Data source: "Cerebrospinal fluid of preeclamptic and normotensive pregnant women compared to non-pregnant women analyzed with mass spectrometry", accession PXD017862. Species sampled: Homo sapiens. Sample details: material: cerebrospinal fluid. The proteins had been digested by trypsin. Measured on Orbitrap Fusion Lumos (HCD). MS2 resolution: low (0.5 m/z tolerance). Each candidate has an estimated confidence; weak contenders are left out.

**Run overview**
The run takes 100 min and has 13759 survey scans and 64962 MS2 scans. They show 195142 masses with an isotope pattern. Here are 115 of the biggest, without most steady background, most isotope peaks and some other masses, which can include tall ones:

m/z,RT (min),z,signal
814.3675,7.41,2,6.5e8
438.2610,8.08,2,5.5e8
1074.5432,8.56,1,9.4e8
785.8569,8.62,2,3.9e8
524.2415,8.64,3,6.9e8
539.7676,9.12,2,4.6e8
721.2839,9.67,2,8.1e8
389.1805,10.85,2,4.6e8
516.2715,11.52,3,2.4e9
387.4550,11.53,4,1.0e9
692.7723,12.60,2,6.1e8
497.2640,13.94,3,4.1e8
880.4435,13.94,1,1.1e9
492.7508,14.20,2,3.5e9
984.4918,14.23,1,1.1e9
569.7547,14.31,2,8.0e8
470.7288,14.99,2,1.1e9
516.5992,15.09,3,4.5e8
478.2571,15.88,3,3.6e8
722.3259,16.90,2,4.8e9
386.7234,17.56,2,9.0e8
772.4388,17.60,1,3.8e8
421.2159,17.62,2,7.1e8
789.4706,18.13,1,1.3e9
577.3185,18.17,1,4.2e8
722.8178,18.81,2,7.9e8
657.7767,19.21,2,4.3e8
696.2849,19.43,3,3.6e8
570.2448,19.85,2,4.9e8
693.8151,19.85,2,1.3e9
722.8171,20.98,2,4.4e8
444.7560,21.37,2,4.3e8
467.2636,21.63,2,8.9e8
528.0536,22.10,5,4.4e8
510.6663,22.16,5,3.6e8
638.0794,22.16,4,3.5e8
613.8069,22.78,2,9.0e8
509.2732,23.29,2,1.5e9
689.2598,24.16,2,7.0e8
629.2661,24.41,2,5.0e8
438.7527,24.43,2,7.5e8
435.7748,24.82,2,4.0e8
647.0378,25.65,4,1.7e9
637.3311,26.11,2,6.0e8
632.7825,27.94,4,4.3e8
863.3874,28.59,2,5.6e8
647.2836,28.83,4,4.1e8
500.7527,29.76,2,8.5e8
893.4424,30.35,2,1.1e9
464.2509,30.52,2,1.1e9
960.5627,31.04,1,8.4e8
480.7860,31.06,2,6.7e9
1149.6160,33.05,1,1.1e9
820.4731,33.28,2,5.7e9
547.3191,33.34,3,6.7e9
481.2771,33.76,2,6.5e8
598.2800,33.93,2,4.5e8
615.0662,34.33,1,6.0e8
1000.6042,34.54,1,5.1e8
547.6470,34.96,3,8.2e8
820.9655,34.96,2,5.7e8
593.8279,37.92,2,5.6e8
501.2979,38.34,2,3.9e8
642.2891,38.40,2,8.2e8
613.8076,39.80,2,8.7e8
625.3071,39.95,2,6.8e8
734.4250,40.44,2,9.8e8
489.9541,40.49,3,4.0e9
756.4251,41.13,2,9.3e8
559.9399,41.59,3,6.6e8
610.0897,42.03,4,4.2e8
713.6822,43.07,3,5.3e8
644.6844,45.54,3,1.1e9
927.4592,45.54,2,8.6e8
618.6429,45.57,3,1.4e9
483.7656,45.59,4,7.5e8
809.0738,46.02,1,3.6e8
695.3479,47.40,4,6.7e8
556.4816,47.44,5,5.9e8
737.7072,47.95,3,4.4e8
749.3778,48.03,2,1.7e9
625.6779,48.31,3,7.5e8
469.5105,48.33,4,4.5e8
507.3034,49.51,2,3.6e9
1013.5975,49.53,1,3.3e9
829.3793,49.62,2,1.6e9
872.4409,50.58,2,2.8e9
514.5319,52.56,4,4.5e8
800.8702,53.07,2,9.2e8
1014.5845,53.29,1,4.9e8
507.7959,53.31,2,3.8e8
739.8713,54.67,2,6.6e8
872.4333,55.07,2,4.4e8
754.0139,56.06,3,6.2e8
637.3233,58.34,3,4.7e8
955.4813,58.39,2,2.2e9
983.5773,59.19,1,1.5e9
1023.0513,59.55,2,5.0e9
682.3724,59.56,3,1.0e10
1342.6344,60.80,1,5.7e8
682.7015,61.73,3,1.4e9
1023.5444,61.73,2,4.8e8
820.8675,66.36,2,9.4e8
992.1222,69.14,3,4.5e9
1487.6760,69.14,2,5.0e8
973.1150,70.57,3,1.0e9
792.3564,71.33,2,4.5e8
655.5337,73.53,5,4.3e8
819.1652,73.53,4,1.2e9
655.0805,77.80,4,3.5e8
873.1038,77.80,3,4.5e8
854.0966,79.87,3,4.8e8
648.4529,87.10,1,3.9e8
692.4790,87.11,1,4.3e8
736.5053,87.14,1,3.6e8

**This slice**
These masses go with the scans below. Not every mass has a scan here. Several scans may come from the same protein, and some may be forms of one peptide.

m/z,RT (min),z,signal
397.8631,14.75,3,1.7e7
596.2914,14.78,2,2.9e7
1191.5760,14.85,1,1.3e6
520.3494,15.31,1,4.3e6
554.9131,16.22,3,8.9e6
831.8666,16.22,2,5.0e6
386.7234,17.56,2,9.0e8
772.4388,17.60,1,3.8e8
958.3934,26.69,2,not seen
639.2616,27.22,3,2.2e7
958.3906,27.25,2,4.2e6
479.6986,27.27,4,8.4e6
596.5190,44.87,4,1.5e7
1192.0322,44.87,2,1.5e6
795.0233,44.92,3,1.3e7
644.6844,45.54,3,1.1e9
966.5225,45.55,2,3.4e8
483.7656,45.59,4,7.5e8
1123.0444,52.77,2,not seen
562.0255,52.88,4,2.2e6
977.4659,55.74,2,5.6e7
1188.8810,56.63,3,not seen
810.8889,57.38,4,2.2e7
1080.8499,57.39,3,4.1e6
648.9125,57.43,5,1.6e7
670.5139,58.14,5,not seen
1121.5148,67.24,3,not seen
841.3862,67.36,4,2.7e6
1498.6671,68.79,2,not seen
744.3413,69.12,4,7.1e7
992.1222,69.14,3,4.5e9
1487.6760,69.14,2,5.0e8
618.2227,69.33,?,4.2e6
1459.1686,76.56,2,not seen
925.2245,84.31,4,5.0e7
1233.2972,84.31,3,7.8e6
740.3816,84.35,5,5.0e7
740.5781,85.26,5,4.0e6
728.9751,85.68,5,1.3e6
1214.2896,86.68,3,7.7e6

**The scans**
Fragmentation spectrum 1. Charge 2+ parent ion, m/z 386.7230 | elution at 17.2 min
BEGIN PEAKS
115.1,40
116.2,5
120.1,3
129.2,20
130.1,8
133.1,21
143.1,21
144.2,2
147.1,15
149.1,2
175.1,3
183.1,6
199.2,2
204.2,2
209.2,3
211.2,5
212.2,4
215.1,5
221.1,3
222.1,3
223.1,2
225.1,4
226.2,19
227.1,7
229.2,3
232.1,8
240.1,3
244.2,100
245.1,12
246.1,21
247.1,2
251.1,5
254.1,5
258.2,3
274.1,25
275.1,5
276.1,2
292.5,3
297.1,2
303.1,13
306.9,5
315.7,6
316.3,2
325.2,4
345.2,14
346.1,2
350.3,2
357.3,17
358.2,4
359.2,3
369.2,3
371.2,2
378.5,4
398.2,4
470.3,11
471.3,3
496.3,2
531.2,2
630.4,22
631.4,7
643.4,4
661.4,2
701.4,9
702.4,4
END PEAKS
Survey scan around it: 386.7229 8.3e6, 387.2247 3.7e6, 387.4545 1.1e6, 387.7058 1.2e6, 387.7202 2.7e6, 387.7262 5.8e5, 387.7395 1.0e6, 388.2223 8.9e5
Annotation: y1 +K at 147.1, y2 +P at 244.2, y3 +L at 357.3, y4 +L at 470.3, y5 +C(cam) at 630.4, y6 +A at 701.4, b2 +AA at 143.1, b3 +C(cam) at 303.1, y1-18 at 129.2, y2-18 at 226.2, b4-18 at 398.2, a2 at 115.1, y3 iso1 at 358.2, y4 iso1 at 471.3, y5 iso1 at 631.4, y6 iso1 at 702.4
Ranking:
#1 AAC(cam)LLPK (0.99)

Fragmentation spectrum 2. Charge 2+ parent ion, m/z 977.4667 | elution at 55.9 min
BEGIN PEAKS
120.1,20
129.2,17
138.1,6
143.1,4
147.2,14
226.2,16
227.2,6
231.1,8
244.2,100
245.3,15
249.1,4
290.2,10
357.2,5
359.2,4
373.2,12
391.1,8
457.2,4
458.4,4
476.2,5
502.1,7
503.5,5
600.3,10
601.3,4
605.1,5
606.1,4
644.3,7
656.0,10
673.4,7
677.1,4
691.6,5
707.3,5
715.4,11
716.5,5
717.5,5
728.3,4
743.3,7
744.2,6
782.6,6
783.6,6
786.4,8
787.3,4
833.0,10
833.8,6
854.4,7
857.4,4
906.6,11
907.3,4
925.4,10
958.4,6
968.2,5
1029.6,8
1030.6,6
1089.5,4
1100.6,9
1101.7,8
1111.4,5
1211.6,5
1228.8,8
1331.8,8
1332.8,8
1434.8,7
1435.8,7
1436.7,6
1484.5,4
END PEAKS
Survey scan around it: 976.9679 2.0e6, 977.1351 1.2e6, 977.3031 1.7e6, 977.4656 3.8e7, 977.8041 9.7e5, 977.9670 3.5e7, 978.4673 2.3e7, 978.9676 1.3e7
Relative to scan 1, the neutral mass is about 1181.49 Da heavier. Shared peaks include that scan's b2, y1, y2 and y3. Shifted by that mass: that scan's b3 to 1484.5 (b15 here).
Annotation: y1 +K at 147.2, y2 +P at 244.2, y3 +L at 357.2, y6 +ACL at 644.3, y7 +A at 715.4, y9 +DK at 958.4, y10 +A at 1029.6, y11 +A at 1100.6, y12 +Q at 1228.8, y13 +C at 1331.8, y14 +C at 1434.8, y15^2 +E at 782.6, y16^2 +T at 833.0, y17^2 +F at 906.6, b2 +AA at 143.1, b3 +F at 290.2, b4 +T at 391.1, b8 at 854.4, b9 +A at 925.4, b11 +AD at 1111.4, b13^2 +KA at 656.0, b15 +AC at 1484.5, y1-18 at 129.2, y2-18 at 226.2, b4-18 at 373.2, b5-18 at 502.1, b9-18 at 907.3, immonium F at 120.1, y7 iso1 at 716.5, y10 iso1 at 1030.6, y11 iso1 at 1101.7, y13 iso1 at 1332.8, y14 iso1 at 1435.8
Ranking:
#1 AAFTECCQAADKAACLLPK (0.99)

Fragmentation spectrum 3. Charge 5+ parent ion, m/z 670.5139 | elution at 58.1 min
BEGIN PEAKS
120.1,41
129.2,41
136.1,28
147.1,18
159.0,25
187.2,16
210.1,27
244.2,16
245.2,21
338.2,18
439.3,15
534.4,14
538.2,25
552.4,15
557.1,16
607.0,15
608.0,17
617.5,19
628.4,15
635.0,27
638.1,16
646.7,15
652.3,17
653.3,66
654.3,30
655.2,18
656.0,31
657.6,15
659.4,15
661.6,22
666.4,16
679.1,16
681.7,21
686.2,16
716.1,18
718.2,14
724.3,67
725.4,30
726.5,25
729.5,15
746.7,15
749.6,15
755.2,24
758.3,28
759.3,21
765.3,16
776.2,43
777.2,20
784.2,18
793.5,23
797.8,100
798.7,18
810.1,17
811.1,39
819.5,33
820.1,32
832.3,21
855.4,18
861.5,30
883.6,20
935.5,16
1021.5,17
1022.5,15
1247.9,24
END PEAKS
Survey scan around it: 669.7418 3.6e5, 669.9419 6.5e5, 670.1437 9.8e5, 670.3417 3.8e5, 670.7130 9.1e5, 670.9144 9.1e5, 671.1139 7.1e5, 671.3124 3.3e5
Annotation: y1 +K at 147.1, y4 +C(cam)C(cam)A at 538.2, y5 +D at 653.3, y6 +A at 724.3, y7 +M at 855.4, y17^3 at 659.4, y20^3 +LC(cam)T at 784.2, b3 +SLH at 338.2, b4 +T at 439.3, b5 +L at 552.4, b10^2 at 557.1, b22^2 at 1247.9, b22^3 at 832.3, y1-18 at 129.2, b5-18 at 534.4, immonium F at 120.1, immonium Y at 136.1, y5 iso1 at 654.3, y6 iso1 at 725.4
Ranking:
#1 SLHTLFGDKLC(cam)TVATLR(cit)ETYGEMADC(cam)C(cam)AK (0.75)

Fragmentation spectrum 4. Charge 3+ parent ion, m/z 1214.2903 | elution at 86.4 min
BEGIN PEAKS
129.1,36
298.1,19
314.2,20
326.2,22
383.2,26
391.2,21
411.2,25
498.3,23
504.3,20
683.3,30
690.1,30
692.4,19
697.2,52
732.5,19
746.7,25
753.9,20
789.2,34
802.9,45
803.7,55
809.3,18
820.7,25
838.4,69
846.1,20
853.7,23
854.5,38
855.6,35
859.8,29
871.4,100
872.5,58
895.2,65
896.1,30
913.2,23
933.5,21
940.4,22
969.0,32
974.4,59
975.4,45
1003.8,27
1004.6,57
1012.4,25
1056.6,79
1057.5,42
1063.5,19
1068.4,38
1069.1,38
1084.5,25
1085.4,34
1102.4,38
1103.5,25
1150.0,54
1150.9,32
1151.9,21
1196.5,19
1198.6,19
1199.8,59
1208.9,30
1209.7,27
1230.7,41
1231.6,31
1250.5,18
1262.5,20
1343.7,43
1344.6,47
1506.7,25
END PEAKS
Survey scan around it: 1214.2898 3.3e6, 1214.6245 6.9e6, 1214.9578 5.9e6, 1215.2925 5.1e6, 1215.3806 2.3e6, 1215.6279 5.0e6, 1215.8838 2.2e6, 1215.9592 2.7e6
Annotation: y3 +HVK at 383.2, y4 +D at 498.3, y5^2 +E at 314.2, y7 +PF at 871.4, y8 +C at 974.4, y9 +Q at 1102.4, y10 +Q at 1230.7, y11 +L at 1343.7, y12 +Y at 1506.7, y12^2 at 753.9, b3 +FKD at 391.2, b4 +L at 504.3, b8 at 933.5, b12^2 at 697.2, b13^2 +V at 746.7, b14^2 +L at 802.9, b15^2 +I at 859.8, b16^2 +A at 895.2, b17^2 +F at 969.0, b19^2 +AQ at 1068.4, b20^2 +Y at 1150.0, y1-18 at 129.1, y9-17 at 1085.4, b9-17 at 1063.5, b11-17 at 1262.5, y9-18 or y28^3 at 1084.5, y7 iso1 at 872.5, y8 iso1 at 975.4, y9 iso1 at 1103.5, y10 iso1 at 1231.6
Ranking:
#1 FKDLGEENFKALVLIAFAQYLQQCPFEDHVK (0.99)

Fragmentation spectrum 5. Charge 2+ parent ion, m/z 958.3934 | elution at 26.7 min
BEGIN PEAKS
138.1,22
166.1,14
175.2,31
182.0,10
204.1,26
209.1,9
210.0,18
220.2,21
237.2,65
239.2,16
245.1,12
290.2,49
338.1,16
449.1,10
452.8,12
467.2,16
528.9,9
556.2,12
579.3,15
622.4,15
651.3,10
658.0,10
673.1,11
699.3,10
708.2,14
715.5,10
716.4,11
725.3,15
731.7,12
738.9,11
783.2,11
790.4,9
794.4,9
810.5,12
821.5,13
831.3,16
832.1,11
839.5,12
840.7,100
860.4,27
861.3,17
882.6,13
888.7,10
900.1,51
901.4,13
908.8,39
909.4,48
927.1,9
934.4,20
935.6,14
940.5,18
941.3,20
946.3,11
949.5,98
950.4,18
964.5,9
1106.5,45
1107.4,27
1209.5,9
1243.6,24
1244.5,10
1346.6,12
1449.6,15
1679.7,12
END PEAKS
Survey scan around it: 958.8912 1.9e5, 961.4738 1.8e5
Annotation: y1 +R at 175.2, y2 +D at 290.2, y5 +CAD at 579.3, y6 +E at 708.2, y7 +L at 821.5, y8 +L at 934.4, y10 +GD at 1106.5, y11 +H at 1243.6, y11^2 at 622.4, y12 +C at 1346.6, y13 +C at 1449.6, y13^2 at 725.3, y15 +TE at 1679.7, y15^2 at 840.7, y16^2 +H at 908.8, b2 +VH at 237.2, b3 +T at 338.1, b4 +E at 467.2, b6 +CC at 673.1, y13-18^2 at 716.4, y16-18^2 at 900.1, a2 at 209.1, parent-18^2 at 949.5, y8 iso1 at 935.6, y10 iso1 at 1107.4, y11 iso1 at 1244.5
Ranking:
#1 VHTECCHGDLLECADDR (0.99)

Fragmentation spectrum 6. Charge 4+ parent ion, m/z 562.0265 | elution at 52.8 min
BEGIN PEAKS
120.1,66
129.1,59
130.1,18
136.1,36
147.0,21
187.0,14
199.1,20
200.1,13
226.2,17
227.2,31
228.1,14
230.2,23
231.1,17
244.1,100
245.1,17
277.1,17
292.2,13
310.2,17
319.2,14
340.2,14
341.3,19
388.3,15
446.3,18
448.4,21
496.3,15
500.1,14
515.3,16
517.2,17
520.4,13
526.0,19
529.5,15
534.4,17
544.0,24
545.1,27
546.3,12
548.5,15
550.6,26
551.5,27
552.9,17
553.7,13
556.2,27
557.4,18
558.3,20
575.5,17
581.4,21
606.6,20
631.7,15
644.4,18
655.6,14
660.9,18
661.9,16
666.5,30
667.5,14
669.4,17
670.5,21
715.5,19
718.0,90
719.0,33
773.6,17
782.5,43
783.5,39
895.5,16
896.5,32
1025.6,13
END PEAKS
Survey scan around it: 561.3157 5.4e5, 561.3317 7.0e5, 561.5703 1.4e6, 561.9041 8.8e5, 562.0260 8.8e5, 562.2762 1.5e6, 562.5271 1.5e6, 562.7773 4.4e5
Relative to scan 2, the neutral mass is about 291.16 Da heavier. The peaks in common include that scan's y1, y2, y7 and y15^2. Moved by the same mass: scan 2's b3 to 581.4 (b5 here).
Annotation: y1 +K at 147.0, y2 +P at 244.1, y7 at 715.5, y10^2 +ADK at 515.3, y13^2 +CQA at 666.5, y14^2 +C at 718.0, y15^2 +E at 782.5, b2 +YK at 292.2, b5 +AAF at 581.4, y1-18 at 129.1, y2-18 at 226.2, y3-17 at 340.2, y6 or b12^2 at 644.4, immonium F at 120.1, immonium Y at 136.1
Ranking:
#1 YKAAFTECCQAADKAACLLPK (0.99)

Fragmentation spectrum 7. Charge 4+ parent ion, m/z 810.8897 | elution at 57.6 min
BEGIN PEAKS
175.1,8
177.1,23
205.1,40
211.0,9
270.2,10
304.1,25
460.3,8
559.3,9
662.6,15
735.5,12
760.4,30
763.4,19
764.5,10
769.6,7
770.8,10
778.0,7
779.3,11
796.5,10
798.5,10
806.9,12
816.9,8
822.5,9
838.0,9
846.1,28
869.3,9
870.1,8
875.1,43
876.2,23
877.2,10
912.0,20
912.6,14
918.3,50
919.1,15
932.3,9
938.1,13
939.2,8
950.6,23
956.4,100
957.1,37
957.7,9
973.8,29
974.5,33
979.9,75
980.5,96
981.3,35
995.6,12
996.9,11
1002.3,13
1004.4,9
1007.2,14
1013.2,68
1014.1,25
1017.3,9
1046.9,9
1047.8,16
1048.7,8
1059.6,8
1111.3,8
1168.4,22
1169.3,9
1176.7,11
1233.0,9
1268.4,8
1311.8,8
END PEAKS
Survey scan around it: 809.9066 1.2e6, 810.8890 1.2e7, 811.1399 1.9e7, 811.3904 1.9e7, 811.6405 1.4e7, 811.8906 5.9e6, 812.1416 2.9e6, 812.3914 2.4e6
Annotation: y1 +R at 175.1, y4 +ATL at 460.3, y5 +V at 559.3, y7 +CT at 763.4, y9 +KL at 1004.4, y11 +GD at 1176.7, y14^2 +TLF at 769.6, y15^2 +H at 838.0, y17^2 +SL at 938.1, y19^2 +DK at 1059.6, y20^2 +C at 1111.3, y21^2 +N at 1168.4, y21^3 at 779.3, y22^2 +E at 1233.0, y23^2 +A at 1268.4, y23^3 at 846.1, y24^2 +S at 1311.8, y24^3 at 875.1, y26^3 +DE at 956.4, y27^3 +A at 979.9, y28^3 +V at 1013.2, b2 +TC at 205.1, b3 +V at 304.1, y2-18 at 270.2, a2 at 177.1, y12^2 or y18-18^3 at 662.6, y18^2 or b10-18 at 1002.3, y7 iso1 at 764.5
Ranking:
#1 TCVADESAENCDKSLHTLFGDKLCTVATLR (0.99)

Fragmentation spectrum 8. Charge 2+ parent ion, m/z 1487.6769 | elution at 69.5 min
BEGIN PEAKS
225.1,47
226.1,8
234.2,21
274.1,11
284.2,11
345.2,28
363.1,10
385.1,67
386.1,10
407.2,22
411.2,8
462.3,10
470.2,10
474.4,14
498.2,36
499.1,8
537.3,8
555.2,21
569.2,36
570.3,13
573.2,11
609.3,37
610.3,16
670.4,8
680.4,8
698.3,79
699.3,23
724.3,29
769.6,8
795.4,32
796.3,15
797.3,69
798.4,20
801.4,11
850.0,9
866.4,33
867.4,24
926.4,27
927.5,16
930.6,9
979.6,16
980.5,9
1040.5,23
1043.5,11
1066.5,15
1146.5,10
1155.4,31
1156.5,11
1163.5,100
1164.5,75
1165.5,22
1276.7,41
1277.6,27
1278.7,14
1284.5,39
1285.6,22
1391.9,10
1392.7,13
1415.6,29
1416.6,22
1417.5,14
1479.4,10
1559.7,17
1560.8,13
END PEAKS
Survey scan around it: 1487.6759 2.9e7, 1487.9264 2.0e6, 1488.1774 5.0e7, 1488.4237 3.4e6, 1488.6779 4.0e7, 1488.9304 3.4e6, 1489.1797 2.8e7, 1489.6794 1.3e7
Annotation: y2 +SK at 234.2, y3 +E at 363.1, y4 +V at 462.3, y5 +F at 609.3, y6 +D at 724.3, y7 +A at 795.4, y8 +A at 866.4, y9 +L at 979.6, y10 +S at 1066.5, y11 +P at 1163.5, y12 +L at 1276.7, y15 +PAD at 1559.7, b2 +SH at 225.1, b3 +C(cam) at 385.1, b4 +I at 498.2, b5 +A at 569.2, b6 +E at 698.3, b7 +V at 797.3, b8 +E at 926.4, b9 +N at 1040.5, b10 +D at 1155.4, b11 +E at 1284.5, b12 +M at 1415.6, b15^2 +PAD at 850.0, y3-18 at 345.2, y11-17 at 1146.5, b6-18 at 680.4, a4 at 470.2, a6 at 670.4, b3 iso1 at 386.1, b4 iso1 at 499.1, b5 iso1 at 570.3, y5 iso1 at 610.3, b6 iso1 at 699.3, y7 iso1 at 796.3, b7 iso1 at 798.4, b8 iso1 at 927.5, y9 iso1 at 980.5, b10 iso1 at 1156.5, y11 iso1 at 1164.5, y12 iso1 at 1277.6, b11 iso1 at 1285.6, b12 iso1 at 1416.6, y15 iso1 at 1560.8
Ranking:
#1 SHC(cam)IAEVENDEMPADLPSLAADFVESK (0.99)

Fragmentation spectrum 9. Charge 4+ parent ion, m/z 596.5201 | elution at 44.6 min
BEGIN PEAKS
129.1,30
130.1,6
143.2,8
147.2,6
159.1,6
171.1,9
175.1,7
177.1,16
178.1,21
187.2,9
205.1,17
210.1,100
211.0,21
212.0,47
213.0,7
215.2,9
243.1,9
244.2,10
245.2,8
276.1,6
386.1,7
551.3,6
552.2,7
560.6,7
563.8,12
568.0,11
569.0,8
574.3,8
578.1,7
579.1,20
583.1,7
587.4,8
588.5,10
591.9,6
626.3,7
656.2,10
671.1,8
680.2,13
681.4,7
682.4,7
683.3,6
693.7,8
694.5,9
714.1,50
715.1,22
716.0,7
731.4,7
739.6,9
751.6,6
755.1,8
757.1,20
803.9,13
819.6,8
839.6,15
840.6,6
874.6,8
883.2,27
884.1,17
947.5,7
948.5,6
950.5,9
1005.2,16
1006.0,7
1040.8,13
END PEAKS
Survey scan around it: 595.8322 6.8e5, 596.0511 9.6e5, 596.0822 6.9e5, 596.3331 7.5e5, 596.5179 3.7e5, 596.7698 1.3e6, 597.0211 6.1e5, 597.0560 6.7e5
Relative to scan 7, the neutral mass is about 857.48 Da lighter. Shared peaks include scan 7's b2. Moved by the same mass, divided by the ion's charge: scan 7's y9 to 147.2 (y1 here), y21^2 to 739.6 (y13^2 here), y22^2 to 803.9 (y14^2 here), y23^2 to 839.6 (y15^2 here), y24^2 to 883.2 (y16^2 here).
Annotation: y1 +K at 147.2, y5 at 579.1, y6 +T at 680.2, y13^2 at 739.6, y14^2 +E at 803.9, y15^2 +A at 839.6, y16^2 +S at 883.2, y17^2 +E at 947.5, y18^2 +D at 1005.2, y19^2 +A at 1040.8, b2 +TC at 205.1, b18-18^2 at 950.5, a2 at 177.1, a3 at 276.1
Ranking:
#1 TCVADESAENCDKSLHTLFGDK (0.99)

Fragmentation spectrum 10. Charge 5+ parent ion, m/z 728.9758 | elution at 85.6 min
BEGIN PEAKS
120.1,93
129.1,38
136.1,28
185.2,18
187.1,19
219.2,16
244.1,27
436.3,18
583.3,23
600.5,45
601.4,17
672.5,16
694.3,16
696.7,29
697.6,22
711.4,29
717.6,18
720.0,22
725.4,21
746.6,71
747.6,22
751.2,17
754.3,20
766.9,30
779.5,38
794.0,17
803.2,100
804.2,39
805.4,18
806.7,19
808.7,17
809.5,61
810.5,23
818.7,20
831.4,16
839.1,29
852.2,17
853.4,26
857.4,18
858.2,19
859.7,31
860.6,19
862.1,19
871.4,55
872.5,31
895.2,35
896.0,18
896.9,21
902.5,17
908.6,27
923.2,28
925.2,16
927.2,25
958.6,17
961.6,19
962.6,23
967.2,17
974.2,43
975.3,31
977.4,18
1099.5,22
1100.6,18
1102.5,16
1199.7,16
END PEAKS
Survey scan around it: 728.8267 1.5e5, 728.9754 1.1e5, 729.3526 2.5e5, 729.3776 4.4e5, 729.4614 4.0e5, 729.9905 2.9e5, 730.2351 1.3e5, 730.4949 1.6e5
Same neutral mass as scan 4, in a different charge state. Recurring here: that scan's b13^2, b14^2, b15^2, b16^2, y7, y8 and y9.
Annotation: y7 at 871.4, y7^2 at 436.3, y8 +C at 974.2, y9 +Q at 1102.5, y15^2 at 927.2, y16^2 +A at 962.6, y18^3 +LI at 717.6, b13^2 at 746.6, b14^2 +L at 803.2, b15^2 +I at 859.7, b16^2 +A at 895.2, b20^3 at 766.9, y1-18 at 129.1, y11^2 or b6-18 at 672.5, y7-18 or y14^2 at 853.4, parent-18^5 at 725.4, immonium F at 120.1, immonium Y at 136.1, y7 iso1 at 872.5, y8 iso1 at 975.3
Ranking:
#1 FKDLGEENFKALVLIAFAQYLQQCPFEDHVK (0.90)

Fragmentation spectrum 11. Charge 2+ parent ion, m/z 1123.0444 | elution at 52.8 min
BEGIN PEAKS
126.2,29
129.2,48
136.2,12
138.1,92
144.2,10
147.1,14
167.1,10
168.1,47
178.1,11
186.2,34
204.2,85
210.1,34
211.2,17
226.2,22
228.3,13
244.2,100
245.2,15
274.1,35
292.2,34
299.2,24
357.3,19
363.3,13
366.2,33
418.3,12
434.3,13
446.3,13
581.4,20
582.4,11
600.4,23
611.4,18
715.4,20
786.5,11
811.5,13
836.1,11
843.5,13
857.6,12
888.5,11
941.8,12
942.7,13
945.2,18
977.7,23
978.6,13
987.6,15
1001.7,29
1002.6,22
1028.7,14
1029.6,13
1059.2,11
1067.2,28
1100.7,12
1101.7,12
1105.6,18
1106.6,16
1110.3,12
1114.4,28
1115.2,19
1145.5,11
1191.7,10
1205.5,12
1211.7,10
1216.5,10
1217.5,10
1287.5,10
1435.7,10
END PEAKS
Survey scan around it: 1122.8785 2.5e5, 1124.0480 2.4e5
Same neutral mass as scan 6, at another charge and at about the same time. The peaks in common include scan 6's b2, b5, y1, y2 and y7.
Annotation: y1 +K at 147.1, y2 +P at 244.2, y3 +L at 357.3, y7 at 715.4, y8 +K at 843.5, y10 +AD at 1029.6, y11 +A at 1100.7, y19^2 at 977.7, b2 +YK at 292.2, b3 +A at 363.3, b4 +A at 434.3, b5 +F at 581.4, b7 +TE at 811.5, b10 +CCQ at 1145.5, b11 +A at 1216.5, b12 +A at 1287.5, b17^2 at 888.5, b19^2 +LL at 1001.7, y1-18 at 129.2, y2-18 at 226.2, y12-17 at 1211.7, b2-18 at 274.1
Ranking:
#1 YKAAFTECCQAADKAACLLPK (0.99)

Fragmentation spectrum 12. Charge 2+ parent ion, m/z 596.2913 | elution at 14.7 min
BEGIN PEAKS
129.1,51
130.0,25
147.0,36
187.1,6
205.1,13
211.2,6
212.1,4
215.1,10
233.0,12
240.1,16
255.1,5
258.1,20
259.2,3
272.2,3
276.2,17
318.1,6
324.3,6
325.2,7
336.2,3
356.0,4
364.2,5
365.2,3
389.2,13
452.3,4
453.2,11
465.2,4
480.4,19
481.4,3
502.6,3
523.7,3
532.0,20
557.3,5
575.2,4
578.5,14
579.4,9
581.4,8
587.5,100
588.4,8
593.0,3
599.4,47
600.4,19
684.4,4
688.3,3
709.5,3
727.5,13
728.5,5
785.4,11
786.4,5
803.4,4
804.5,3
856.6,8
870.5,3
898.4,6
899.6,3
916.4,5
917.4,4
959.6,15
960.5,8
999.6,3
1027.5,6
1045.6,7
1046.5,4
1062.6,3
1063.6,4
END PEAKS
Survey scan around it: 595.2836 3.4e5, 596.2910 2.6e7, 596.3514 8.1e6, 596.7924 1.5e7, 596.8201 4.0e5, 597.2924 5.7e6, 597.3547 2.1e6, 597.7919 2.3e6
Annotation: y1 +K at 147.0, y2 +E at 276.2, y3 +L at 389.2, y5 +PL at 599.4, y6 +K at 727.5, y7 +E at 856.6, y8 +C at 959.6, y8^2 at 480.4, y9 +C at 1062.6, y9^2 at 532.0, b2 +EC at 233.0, b3 +C at 336.2, b4 +E at 465.2, b7 +KPL at 803.4, b8 +L at 916.4, y1-18 at 129.1, y2-18 at 258.1, y5-18 at 581.4, y6-18 at 709.5, b2-18 at 215.1, b3-18 at 318.1, b5-18 at 575.2, b7-18 at 785.4, b8-18 at 898.4, b9-18 at 1027.5, a2 at 205.1, parent-18^2 at 587.5, y5 iso1 at 600.4, y6 iso1 at 728.5, b8 iso1 at 917.4, y8 iso1 at 960.5
Ranking:
#1 ECCEKPLLEK (0.99)

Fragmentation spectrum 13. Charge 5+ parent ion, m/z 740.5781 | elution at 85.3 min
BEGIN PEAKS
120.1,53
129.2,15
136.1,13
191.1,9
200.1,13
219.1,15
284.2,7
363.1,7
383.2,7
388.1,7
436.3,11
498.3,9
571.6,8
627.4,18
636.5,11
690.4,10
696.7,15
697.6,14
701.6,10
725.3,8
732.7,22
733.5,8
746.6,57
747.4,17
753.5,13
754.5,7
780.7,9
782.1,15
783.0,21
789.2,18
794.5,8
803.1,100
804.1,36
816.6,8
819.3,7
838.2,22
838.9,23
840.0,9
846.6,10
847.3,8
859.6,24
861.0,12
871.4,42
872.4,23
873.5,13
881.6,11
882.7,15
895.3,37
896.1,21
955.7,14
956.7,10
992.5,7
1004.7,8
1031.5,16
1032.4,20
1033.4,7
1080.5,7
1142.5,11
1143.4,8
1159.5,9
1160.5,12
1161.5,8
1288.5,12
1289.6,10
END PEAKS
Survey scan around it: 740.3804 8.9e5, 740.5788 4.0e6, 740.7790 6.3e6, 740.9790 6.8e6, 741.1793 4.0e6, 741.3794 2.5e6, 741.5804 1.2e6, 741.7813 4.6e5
Compared with scan 4, the neutral mass is about 58.01 Da heavier. Shared peaks include scan 4's b13^2, b14^2, b15^2, b16^2, y3, y4 and y7. Moved by the same mass, divided by the ion's charge: scan 4's y9 to 1160.5, y10 to 1288.5, y12^2 to 783.0.
Annotation: y3 +HVK at 383.2, y4 +D at 498.3, y5 +E at 627.4, y6^2 +F at 388.1, y7 +P at 871.4, y7^2 at 436.3, y8 +C(cam) at 1031.5, y9 +Q(deam) at 1160.5, y10 +Q at 1288.5, y11^2 +L at 701.6, y12^2 +Y at 783.0, y14^2 +AQ at 882.7, b6 at 690.4, b7 +E at 819.3, b9 +NF at 1080.5, b13^2 at 746.6, b14^2 +L at 803.1, b15^2 +I at 859.6, b16^2 +A at 895.3, y1-18 at 129.2, y9-18 at 1142.5, a3 at 363.1, immonium F at 120.1, immonium Y at 136.1, y7 iso1 at 872.4, y9 iso1 at 1161.5, y10 iso1 at 1289.6
Ranking:
#1 FKDLGEENFKALVLIAFAQYLQQ(deam)C(cam)PFEDHVK (0.65)
#2 FKDLGEENFKALVLIAFAQYLQ(deam)QC(cam)PFEDHVK (0.25)
The fragments leave the site open.

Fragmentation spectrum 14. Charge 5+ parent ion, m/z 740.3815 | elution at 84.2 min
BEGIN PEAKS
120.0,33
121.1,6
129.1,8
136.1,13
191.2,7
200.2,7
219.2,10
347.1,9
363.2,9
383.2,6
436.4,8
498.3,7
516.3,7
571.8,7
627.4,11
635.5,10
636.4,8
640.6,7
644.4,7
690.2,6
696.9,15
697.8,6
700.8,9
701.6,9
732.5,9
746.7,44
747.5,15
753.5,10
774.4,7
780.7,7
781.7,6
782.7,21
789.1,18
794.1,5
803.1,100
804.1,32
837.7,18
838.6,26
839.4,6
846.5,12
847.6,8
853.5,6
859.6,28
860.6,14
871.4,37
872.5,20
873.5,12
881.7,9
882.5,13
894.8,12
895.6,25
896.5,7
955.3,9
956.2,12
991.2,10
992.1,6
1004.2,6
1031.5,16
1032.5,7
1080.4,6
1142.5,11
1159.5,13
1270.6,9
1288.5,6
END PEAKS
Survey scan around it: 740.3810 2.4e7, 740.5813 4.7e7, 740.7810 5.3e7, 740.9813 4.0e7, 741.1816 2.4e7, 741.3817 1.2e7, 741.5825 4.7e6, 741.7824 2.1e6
Relative to scan 4, this peptide measures about 57.02 Da heavier. Recurring here: that scan's b12^2, b13^2, b14^2, b15^2, b16^2, y3, y4 and y7. Moved by the same mass, divided by the ion's charge: scan 4's y8 to 1031.5, y9 to 1159.5, y12^2 to 782.7.
Annotation: y3 +HVK at 383.2, y4 +D at 498.3, y5 +E at 627.4, y6 +F at 774.4, y7 +P at 871.4, y7^2 at 436.4, y8 +C(cam) at 1031.5, y8^2 at 516.3, y9 +Q at 1159.5, y10^2 +Q at 644.4, y11^2 +L at 700.8, y12^2 +Y at 782.7, y13^2 +Q at 846.5, y16^2 +AFA at 991.2, b6 at 690.2, b9 +ENF at 1080.4, b12^2 +KAL at 696.9, b13^2 +V at 746.7, b14^2 +L at 803.1, b15^2 +I at 859.6, b16^2 +A at 894.8, b18^2 +FA at 1004.2, y1-18 at 129.1, y7-18 at 853.5, y9-17 at 1142.5, a3 at 363.2, y10-17 or b22^2 at 1270.6, immonium F at 120.0, immonium Y at 136.1, y7 iso1 at 872.5, y8 iso1 at 1032.5
Ranking:
#1 FKDLGEENFKALVLIAFAQYLQQC(cam)PFEDHVK (0.99)

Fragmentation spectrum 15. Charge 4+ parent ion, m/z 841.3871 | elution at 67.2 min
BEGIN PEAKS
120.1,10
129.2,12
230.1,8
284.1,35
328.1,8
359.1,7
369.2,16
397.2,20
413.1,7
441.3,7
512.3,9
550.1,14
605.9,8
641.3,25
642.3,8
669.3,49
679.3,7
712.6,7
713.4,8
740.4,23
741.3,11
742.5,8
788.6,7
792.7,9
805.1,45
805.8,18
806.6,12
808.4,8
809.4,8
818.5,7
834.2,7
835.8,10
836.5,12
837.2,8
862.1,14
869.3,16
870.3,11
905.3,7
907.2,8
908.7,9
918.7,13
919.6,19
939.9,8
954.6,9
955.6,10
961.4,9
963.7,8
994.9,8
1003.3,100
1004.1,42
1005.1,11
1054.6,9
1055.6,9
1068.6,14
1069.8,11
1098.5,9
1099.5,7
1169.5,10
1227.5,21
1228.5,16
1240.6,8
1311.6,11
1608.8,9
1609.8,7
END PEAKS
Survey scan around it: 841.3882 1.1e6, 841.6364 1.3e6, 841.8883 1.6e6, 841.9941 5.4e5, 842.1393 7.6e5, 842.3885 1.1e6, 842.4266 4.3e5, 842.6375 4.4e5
Annotation: y6 at 679.3, y7 +E at 808.4, y9 +FV at 1054.6, y10 +D at 1169.5, y11 +A at 1240.6, y12 +A at 1311.6, y15 +PSL at 1608.8, y15^2 at 805.1, y18^2 +ADL at 954.6, y19^2 +P at 1003.3, y19^3 at 669.3, y20^2 +M at 1068.6, b3 +SHC at 328.1, b4 +I at 441.3, b5 +A at 512.3, b6 +E at 641.3, b7 +V at 740.4, b8 +E at 869.3, b10 +ND at 1098.5, b10^2 at 550.1, b11 +E at 1227.5, y1-18 at 129.2, a4 at 413.1, parent-18^4 at 837.2, immonium F at 120.1, b6 iso1 at 642.3, b7 iso1 at 741.3, b8 iso1 at 870.3, b10 iso1 at 1099.5, y15 iso1 at 1609.8
Ranking:
#1 SHCIAEVENDEMPADLPSLAADFVESKDVCK (0.99)

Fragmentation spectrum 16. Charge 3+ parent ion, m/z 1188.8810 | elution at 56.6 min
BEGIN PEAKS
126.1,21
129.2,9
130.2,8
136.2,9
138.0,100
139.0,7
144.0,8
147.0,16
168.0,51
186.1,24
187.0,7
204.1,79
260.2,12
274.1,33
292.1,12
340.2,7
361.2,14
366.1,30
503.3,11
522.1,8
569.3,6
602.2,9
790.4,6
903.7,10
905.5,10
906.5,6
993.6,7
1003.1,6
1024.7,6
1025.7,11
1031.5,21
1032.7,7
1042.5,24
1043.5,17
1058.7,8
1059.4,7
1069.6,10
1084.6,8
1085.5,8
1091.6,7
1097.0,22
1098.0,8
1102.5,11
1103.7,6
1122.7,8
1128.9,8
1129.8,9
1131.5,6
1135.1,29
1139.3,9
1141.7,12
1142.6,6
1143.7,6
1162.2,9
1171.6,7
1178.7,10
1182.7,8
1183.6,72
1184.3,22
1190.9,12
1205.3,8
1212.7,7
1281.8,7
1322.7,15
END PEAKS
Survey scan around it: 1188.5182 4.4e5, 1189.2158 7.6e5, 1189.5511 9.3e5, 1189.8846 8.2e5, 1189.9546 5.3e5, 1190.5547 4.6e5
Annotation: y1 +K at 147.0, y2 +I at 260.2, y3 +T at 361.2, y7 at 790.4, y8 +D at 905.5, y9 +H at 1042.5, y10 +V at 1141.7, y18^2 at 1069.6, b4 at 503.3, b5 +V at 602.2, b8 +YYR at 1084.6, b18^2 at 1139.3, b19^2 +F at 1212.7, y1-18 at 129.2, y27^3 or b27^3 at 1102.5, immonium Y at 136.2, y8 iso1 at 906.5, y9 iso1 at 1043.5, y10 iso1 at 1142.6
Ranking:
#1 YPNQVYYRPMDEYSNQNNFVHDCVNITIK (0.99)

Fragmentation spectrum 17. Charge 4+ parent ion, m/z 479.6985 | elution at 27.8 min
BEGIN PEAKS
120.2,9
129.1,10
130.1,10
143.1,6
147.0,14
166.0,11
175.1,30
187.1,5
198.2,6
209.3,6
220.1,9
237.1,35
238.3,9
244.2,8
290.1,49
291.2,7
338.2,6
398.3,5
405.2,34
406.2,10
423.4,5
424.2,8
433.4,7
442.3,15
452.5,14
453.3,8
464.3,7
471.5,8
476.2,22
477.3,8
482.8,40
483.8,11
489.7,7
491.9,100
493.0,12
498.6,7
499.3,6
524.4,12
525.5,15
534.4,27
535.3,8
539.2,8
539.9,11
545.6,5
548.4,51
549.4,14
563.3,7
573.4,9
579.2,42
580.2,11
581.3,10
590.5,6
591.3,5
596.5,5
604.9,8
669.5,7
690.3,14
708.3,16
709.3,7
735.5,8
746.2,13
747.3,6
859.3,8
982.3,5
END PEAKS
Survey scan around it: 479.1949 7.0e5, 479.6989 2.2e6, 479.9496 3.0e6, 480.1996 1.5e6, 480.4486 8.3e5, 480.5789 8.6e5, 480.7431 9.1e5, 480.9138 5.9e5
Same neutral mass as scan 5, in a different charge state. Recurring here: scan 5's b2, b3, y1, y2, y5 and y6.
Annotation: y1 +R at 175.1, y2 +D at 290.1, y3 +D at 405.2, y4 +A at 476.2, y5 +C at 579.2, y6 +E at 708.3, y9^2 +DLL at 525.5, b2 +VH at 237.1, b3 +T at 338.2, b9 at 982.3, b9^2 at 491.9, b10^2 +L at 548.4, b11^2 +L at 604.9, b12^2 +E at 669.5, y6-18 at 690.3, b9-18^2 at 482.8, b10-18^2 at 539.2, a2 at 209.3, y3 iso1 at 406.2, y4 iso1 at 477.3, y5 iso1 at 580.2, y6 iso1 at 709.3
Ranking:
#1 VHTECCHGDLLECADDR (0.99)

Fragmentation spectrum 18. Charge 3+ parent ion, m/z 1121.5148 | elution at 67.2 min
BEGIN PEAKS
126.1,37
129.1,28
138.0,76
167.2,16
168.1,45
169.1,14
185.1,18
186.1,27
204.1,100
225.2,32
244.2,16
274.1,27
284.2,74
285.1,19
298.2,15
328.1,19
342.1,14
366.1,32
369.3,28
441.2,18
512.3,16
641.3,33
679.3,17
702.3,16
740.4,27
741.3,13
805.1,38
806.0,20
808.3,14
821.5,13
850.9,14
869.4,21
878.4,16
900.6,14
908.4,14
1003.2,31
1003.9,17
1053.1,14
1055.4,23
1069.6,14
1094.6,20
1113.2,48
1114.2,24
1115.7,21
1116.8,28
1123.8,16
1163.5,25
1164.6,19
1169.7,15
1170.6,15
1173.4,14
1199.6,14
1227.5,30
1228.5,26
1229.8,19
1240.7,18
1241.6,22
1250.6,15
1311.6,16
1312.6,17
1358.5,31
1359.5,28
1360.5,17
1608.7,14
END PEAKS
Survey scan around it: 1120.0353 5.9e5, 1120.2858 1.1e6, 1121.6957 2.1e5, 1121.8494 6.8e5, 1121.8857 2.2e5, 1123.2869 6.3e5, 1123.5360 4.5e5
Same neutral mass as scan 15, in a different charge state and at about the same time. Shared peaks include scan 15's b11, y6, y7, y10, y11, y12, y15^2 and y19^2.
Annotation: y6 at 679.3, y7 +E at 808.3, y10 +DFV at 1169.7, y11 +A at 1240.7, y12 +A at 1311.6, y15^2 +PSL at 805.1, y19^2 at 1003.2, y25^3 at 908.4, b2 +SH at 225.2, b3 +C at 328.1, b4 +I at 441.2, b5 +A at 512.3, b6 +E at 641.3, b7 +V at 740.4, b8 +E at 869.4, b11 +NDE at 1227.5, b12 +M at 1358.5, b15^2 +PAD at 821.5, y1-18 at 129.1, b20-18^2 at 1053.1, y15 or b30^2 at 1608.7, parent-18^3 at 1115.7, b7 iso1 at 741.3, b12 iso1 at 1359.5
Ranking:
#1 SHCIAEVENDEMPADLPSLAADFVESKDVCK (0.99)

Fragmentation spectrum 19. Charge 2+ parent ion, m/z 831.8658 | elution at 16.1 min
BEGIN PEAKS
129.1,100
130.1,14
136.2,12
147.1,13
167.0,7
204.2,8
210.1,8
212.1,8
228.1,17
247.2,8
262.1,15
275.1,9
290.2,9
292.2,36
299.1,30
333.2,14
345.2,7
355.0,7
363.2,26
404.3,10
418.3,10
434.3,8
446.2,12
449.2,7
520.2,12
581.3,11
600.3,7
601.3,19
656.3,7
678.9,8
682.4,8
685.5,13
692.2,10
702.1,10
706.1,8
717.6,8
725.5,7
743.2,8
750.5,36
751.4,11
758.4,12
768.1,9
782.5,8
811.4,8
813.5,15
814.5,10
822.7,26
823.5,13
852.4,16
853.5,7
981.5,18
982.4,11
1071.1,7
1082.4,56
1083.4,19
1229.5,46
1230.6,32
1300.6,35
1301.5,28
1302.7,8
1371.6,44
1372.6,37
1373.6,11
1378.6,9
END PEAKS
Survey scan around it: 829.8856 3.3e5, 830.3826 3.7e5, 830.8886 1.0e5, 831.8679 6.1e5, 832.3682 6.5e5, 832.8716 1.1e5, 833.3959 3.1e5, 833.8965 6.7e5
Relative to scan 11, the neutral mass is about 582.36 Da lighter. Recurring here: that scan's b2, b3, b4, b5, b7 and y1.
Annotation: y1 +K at 147.1, y2 +D at 262.1, y3 +A at 333.2, y4 +A at 404.3, y6 +C(cam)Q at 692.2, y7 +C(cam) at 852.4, y8 +E at 981.5, y9 +T at 1082.4, y10 +F at 1229.5, y11 +A at 1300.6, y12 +A at 1371.6, y13^2 +K at 750.5, b2 +YK at 292.2, b3 +A at 363.2, b4 +A at 434.3, b5 +F at 581.3, b6 +T at 682.4, b7 +E at 811.4, y1-18 at 129.1, b2-17 at 275.1, b3-18 at 345.2, parent-18^2 at 822.7, y7 iso1 at 853.5, y8 iso1 at 982.4, y9 iso1 at 1083.4, y10 iso1 at 1230.6, y11 iso1 at 1301.5, y12 iso1 at 1372.6
Ranking:
#1 YKAAFTEC(cam)C(cam)QAADK (0.99)

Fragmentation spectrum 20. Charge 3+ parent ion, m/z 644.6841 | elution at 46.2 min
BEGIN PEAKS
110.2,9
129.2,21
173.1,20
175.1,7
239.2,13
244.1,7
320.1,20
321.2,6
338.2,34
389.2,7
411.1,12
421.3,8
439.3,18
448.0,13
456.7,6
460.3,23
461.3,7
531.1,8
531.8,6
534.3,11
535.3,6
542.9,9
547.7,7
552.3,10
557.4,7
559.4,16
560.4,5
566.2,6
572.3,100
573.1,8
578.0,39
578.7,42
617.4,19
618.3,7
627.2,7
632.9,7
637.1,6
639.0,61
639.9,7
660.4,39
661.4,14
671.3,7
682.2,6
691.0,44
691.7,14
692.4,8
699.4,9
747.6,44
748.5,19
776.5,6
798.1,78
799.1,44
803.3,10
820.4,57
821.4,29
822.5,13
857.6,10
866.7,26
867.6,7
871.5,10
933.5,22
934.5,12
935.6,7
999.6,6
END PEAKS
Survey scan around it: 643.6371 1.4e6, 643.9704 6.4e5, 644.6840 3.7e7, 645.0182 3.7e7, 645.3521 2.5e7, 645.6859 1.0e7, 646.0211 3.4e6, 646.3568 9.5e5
Against scan 7, the neutral mass is about 1308.50 Da lighter. Recurring here: scan 7's y1, y4 and y5.
Annotation: y1 +R at 175.1, y3 +TL at 389.2, y4 +A at 460.3, y5 +V at 559.4, y6 +T at 660.4, y7 +C(cam) at 820.4, y8 +L at 933.5, y11^2 +GDK at 617.4, y12^2 +F at 691.0, y13^2 +L at 747.6, y14^2 +T at 798.1, y15^2 +H at 866.7, y15^3 at 578.0, b3 +SLH at 338.2, b4 +T at 439.3, b5 +L at 552.3, b6 +F at 699.4, b8 +GD at 871.5, b9 +K at 999.6, b11^2 +LC(cam) at 637.1, y7-17 at 803.3, y15-18^2 at 857.6, b3-18 at 320.1, b4-18 at 421.3, b5-18 at 534.3, a2 at 173.1, parent-18^3 at 639.0, immonium H at 110.2, y4 iso1 at 461.3, y5 iso1 at 560.4, y6 iso1 at 661.4, y7 iso1 at 821.4, y8 iso1 at 934.5
Ranking:
#1 SLHTLFGDKLC(cam)TVATLR (0.99)

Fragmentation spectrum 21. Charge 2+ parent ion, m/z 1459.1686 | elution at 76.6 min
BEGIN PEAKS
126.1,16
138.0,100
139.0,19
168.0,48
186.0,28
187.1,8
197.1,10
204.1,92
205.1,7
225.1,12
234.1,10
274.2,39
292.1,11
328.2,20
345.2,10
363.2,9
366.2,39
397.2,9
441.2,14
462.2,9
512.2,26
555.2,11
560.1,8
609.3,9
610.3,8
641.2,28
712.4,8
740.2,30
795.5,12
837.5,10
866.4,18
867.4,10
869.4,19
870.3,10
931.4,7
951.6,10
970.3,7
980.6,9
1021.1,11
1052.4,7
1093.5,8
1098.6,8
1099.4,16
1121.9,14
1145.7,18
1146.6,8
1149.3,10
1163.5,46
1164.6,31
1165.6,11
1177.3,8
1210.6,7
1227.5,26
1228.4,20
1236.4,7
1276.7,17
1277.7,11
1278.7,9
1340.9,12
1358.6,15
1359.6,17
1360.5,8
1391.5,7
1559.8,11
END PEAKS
Against scan 8, the neutral mass is about 57.02 Da lighter. Recurring here: that scan's y3, y4, y5, y7, y8, y11, y12 and y15. Moved by the same mass: that scan's b3 to 328.2, b4 to 441.2, b5 to 512.2, b6 to 641.2, b7 to 740.2.
Annotation: y2 +SK at 234.1, y3 +E at 363.2, y4 +V at 462.2, y5 +F at 609.3, y7 +AD at 795.5, y8 +A at 866.4, y11 +PSL at 1163.5, y12 +L at 1276.7, y15 +PAD at 1559.8, b2 +SH at 225.1, b3 +C at 328.2, b4 +I at 441.2, b5 +A at 512.2, b6 +E at 641.2, b7 +V at 740.2, b8 +E at 869.4, b10 +ND at 1098.6, b11 +E at 1227.5, b12 +M at 1358.6, y3-18 at 345.2, b11-17 at 1210.6, a2 at 197.1, a7 at 712.4, y8 iso1 at 867.4, b8 iso1 at 870.3, y11 iso1 at 1164.6, b11 iso1 at 1228.4, y12 iso1 at 1277.7
Ranking:
#1 SHCIAEVENDEMPADLPSLAADFVESK (0.99)

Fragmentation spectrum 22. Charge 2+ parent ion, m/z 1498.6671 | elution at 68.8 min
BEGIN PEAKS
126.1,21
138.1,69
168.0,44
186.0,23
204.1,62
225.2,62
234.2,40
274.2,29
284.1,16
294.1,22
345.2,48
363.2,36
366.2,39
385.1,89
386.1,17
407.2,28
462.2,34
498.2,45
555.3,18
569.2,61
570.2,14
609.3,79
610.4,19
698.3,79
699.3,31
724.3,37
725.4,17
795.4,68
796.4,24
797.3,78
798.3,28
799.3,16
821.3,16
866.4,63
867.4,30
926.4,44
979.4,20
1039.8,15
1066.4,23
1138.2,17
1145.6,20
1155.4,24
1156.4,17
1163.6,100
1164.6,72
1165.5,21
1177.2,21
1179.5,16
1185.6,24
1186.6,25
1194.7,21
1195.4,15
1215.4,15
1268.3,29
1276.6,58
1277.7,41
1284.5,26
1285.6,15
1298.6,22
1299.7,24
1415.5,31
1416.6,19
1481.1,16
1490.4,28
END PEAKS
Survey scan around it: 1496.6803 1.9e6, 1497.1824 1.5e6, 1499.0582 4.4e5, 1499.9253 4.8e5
Annotation: no ion series assigned
Ranking: unassigned

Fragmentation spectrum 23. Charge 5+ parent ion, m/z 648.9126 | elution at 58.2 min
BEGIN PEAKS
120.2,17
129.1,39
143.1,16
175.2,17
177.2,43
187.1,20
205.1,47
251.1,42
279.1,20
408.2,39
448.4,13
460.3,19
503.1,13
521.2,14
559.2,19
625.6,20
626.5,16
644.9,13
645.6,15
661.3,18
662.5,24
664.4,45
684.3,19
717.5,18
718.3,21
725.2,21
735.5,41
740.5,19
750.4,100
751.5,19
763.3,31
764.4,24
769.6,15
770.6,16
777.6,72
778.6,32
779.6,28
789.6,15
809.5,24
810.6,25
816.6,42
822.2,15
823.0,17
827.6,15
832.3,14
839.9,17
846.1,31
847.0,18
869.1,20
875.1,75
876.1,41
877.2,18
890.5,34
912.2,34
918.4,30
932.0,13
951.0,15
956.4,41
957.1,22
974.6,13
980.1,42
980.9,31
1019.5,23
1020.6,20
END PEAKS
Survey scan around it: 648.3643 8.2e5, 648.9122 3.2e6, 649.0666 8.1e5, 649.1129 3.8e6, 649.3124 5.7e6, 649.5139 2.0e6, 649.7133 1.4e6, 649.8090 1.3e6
Same neutral mass as scan 7, in a different charge state. Recurring here: scan 7's y1, y4, y7, y14^2, y23^3, y24^3, y26^3 and y27^3.
Annotation: y1 +R at 175.2, y4 +ATL at 460.3, y7 +CTV at 763.3, y14^2 at 769.6, y22^3 at 822.2, y23^3 +A at 846.1, y24^3 +S at 875.1, y26^3 +DE at 956.4, y27^3 +A at 980.1, b2 +TC at 205.1, b2-18 at 187.1, a2 at 177.2, y5 or y15^3 at 559.2, y12^2 or y18-18^3 at 662.5, parent-18^5 at 645.6, immonium F at 120.2
Ranking:
#1 TCVADESAENCDKSLHTLFGDKLCTVATLR (0.99)

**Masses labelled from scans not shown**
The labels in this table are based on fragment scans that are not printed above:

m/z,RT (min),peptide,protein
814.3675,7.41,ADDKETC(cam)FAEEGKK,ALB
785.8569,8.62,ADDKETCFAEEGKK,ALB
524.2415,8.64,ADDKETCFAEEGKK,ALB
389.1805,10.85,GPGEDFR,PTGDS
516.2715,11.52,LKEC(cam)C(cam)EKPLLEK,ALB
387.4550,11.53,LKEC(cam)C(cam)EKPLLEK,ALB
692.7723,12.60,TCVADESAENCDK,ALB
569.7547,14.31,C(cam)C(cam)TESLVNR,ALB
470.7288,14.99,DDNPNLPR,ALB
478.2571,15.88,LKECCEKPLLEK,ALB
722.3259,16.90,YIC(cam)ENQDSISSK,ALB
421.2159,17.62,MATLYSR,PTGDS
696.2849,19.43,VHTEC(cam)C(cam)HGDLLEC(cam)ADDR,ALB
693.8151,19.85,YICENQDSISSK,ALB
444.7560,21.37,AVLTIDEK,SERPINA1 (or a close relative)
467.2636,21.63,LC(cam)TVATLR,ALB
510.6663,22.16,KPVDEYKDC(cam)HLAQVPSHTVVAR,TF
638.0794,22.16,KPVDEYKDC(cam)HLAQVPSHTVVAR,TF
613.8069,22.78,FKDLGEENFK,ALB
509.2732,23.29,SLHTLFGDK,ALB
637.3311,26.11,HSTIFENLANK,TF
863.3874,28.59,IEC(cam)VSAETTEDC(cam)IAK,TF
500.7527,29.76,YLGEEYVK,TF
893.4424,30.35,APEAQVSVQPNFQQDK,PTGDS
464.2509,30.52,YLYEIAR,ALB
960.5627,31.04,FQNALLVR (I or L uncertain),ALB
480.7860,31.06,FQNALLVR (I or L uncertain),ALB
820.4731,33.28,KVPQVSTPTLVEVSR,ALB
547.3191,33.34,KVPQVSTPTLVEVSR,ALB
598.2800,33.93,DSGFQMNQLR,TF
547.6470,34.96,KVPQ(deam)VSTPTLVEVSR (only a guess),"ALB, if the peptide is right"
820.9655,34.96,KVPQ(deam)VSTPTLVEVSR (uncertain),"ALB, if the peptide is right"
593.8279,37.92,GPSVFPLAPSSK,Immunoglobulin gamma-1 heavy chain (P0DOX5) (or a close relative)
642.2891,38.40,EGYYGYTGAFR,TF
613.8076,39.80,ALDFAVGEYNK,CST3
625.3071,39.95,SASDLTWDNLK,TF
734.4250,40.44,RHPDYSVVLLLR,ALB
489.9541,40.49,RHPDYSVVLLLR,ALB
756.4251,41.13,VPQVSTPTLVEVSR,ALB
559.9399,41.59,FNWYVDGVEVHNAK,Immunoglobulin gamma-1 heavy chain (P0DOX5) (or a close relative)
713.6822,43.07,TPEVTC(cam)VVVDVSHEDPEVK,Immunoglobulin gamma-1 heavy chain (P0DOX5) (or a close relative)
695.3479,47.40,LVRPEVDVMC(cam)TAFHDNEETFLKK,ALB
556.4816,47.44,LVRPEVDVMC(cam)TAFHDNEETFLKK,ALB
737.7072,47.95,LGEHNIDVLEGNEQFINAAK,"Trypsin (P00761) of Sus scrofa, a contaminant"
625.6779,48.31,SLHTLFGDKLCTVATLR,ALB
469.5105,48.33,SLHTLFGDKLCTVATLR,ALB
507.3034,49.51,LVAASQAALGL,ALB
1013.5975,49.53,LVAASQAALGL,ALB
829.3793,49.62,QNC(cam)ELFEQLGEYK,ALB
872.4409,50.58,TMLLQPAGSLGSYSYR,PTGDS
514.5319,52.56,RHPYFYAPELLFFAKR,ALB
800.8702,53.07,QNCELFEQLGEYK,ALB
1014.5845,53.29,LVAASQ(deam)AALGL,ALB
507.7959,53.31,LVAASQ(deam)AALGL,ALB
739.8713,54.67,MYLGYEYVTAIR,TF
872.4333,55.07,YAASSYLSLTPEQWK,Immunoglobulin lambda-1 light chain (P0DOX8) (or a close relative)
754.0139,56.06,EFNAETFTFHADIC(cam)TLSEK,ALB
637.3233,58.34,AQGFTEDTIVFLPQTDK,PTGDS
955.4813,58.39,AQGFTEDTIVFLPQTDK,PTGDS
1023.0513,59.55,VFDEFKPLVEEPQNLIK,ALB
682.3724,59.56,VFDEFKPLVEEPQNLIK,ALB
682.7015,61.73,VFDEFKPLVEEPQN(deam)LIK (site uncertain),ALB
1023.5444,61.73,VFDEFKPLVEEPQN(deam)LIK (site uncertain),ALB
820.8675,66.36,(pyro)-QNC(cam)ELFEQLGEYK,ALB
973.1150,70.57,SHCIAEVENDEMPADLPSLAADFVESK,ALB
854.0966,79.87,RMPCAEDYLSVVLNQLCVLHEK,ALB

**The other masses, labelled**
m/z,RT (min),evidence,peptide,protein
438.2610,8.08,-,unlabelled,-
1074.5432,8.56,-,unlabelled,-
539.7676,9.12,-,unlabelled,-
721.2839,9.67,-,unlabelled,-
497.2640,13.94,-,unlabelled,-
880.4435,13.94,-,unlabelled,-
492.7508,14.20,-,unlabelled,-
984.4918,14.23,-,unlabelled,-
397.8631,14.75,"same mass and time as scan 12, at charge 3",ECCEKPLLEK,ALB
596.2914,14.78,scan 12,ECCEKPLLEK,ALB
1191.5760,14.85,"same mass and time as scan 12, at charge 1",ECCEKPLLEK,ALB
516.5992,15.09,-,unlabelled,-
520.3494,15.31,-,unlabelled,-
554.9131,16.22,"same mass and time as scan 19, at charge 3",YKAAFTEC(cam)C(cam)QAADK,ALB
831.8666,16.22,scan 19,YKAAFTEC(cam)C(cam)QAADK,ALB
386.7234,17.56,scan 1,AAC(cam)LLPK,ALB
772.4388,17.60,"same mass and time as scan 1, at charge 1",AAC(cam)LLPK,ALB
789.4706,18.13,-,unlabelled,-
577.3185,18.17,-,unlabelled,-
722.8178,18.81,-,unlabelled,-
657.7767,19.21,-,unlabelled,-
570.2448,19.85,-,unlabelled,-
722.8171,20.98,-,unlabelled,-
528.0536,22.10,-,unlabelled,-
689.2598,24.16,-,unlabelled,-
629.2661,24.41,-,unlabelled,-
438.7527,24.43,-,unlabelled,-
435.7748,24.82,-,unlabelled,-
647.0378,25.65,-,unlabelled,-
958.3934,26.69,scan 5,VHTECCHGDLLECADDR,ALB
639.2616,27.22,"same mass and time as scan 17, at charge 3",VHTECCHGDLLECADDR,ALB
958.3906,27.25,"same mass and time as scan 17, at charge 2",VHTECCHGDLLECADDR,ALB
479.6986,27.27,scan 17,VHTECCHGDLLECADDR,ALB
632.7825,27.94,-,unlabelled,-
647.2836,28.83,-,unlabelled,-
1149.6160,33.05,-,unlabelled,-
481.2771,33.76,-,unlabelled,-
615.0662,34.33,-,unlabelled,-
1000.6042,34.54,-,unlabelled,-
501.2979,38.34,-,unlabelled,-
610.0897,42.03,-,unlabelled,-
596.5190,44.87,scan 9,TCVADESAENCDKSLHTLFGDK,ALB
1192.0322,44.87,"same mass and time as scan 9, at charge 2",TCVADESAENCDKSLHTLFGDK,ALB
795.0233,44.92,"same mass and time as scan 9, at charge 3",TCVADESAENCDKSLHTLFGDK,ALB
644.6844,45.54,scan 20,SLHTLFGDKLC(cam)TVATLR,ALB
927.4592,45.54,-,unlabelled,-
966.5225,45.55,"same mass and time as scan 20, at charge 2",SLHTLFGDKLC(cam)TVATLR,ALB
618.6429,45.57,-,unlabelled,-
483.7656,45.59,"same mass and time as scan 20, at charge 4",SLHTLFGDKLC(cam)TVATLR,ALB
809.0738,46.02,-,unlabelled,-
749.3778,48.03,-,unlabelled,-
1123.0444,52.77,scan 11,YKAAFTECCQAADKAACLLPK,ALB
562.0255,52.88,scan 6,YKAAFTECCQAADKAACLLPK,ALB
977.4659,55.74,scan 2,AAFTECCQAADKAACLLPK,ALB
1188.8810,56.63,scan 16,YPNQVYYRPMDEYSNQNNFVHDCVNITIK,PRNP
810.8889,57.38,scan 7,TCVADESAENCDKSLHTLFGDKLCTVATLR,ALB
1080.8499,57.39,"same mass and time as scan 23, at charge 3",TCVADESAENCDKSLHTLFGDKLCTVATLR,ALB
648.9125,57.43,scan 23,TCVADESAENCDKSLHTLFGDKLCTVATLR,ALB
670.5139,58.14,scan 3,SLHTLFGDKLC(cam)TVATLR(cit)ETYGEMADC(cam)C(cam)AK (uncertain),"ALB, if the peptide is right"
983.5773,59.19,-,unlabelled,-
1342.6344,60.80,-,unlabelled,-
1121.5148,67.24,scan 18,SHCIAEVENDEMPADLPSLAADFVESKDVCK,ALB
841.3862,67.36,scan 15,SHCIAEVENDEMPADLPSLAADFVESKDVCK,ALB
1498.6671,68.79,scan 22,unlabelled,-
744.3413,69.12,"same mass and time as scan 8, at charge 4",SHC(cam)IAEVENDEMPADLPSLAADFVESK,ALB
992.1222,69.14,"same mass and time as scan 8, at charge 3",SHC(cam)IAEVENDEMPADLPSLAADFVESK,ALB
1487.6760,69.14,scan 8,SHC(cam)IAEVENDEMPADLPSLAADFVESK,ALB
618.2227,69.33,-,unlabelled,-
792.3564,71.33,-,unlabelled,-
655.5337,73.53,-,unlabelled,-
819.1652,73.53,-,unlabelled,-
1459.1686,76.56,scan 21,SHCIAEVENDEMPADLPSLAADFVESK,ALB
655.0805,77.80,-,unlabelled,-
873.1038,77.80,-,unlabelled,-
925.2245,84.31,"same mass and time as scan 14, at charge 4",FKDLGEENFKALVLIAFAQYLQQC(cam)PFEDHVK,ALB
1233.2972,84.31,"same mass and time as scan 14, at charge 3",FKDLGEENFKALVLIAFAQYLQQC(cam)PFEDHVK,ALB
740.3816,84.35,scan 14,FKDLGEENFKALVLIAFAQYLQQC(cam)PFEDHVK,ALB
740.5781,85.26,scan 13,FKDLGEENFKALVLIAFAQYLQQ(deam)C(cam)PFEDHVK (site uncertain),ALB
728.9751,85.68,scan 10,FKDLGEENFKALVLIAFAQYLQQCPFEDHVK,ALB
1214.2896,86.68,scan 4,FKDLGEENFKALVLIAFAQYLQQCPFEDHVK,ALB
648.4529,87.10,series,"likely a PEG-type polymer or detergent, one of a series with steps of C2H4O",-
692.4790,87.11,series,"likely a PEG-type polymer or detergent, one of a series with steps of C2H4O",-
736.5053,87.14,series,"likely a PEG-type polymer or detergent, one of a series with steps of C2H4O",-

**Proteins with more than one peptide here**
- Scans 1, 2, 4, 5, 6, 7, 8, 9, 10, 11, 12, 13, 14, 15, 17, 18, 19, 20, 21 and 23: 12 peptides of Albumin (ALB, P02768). These scans cover residues 35-65, 76-105, 185-205, 265-281 and 301-341 of its 609 residues. Scan 3 may belong here too.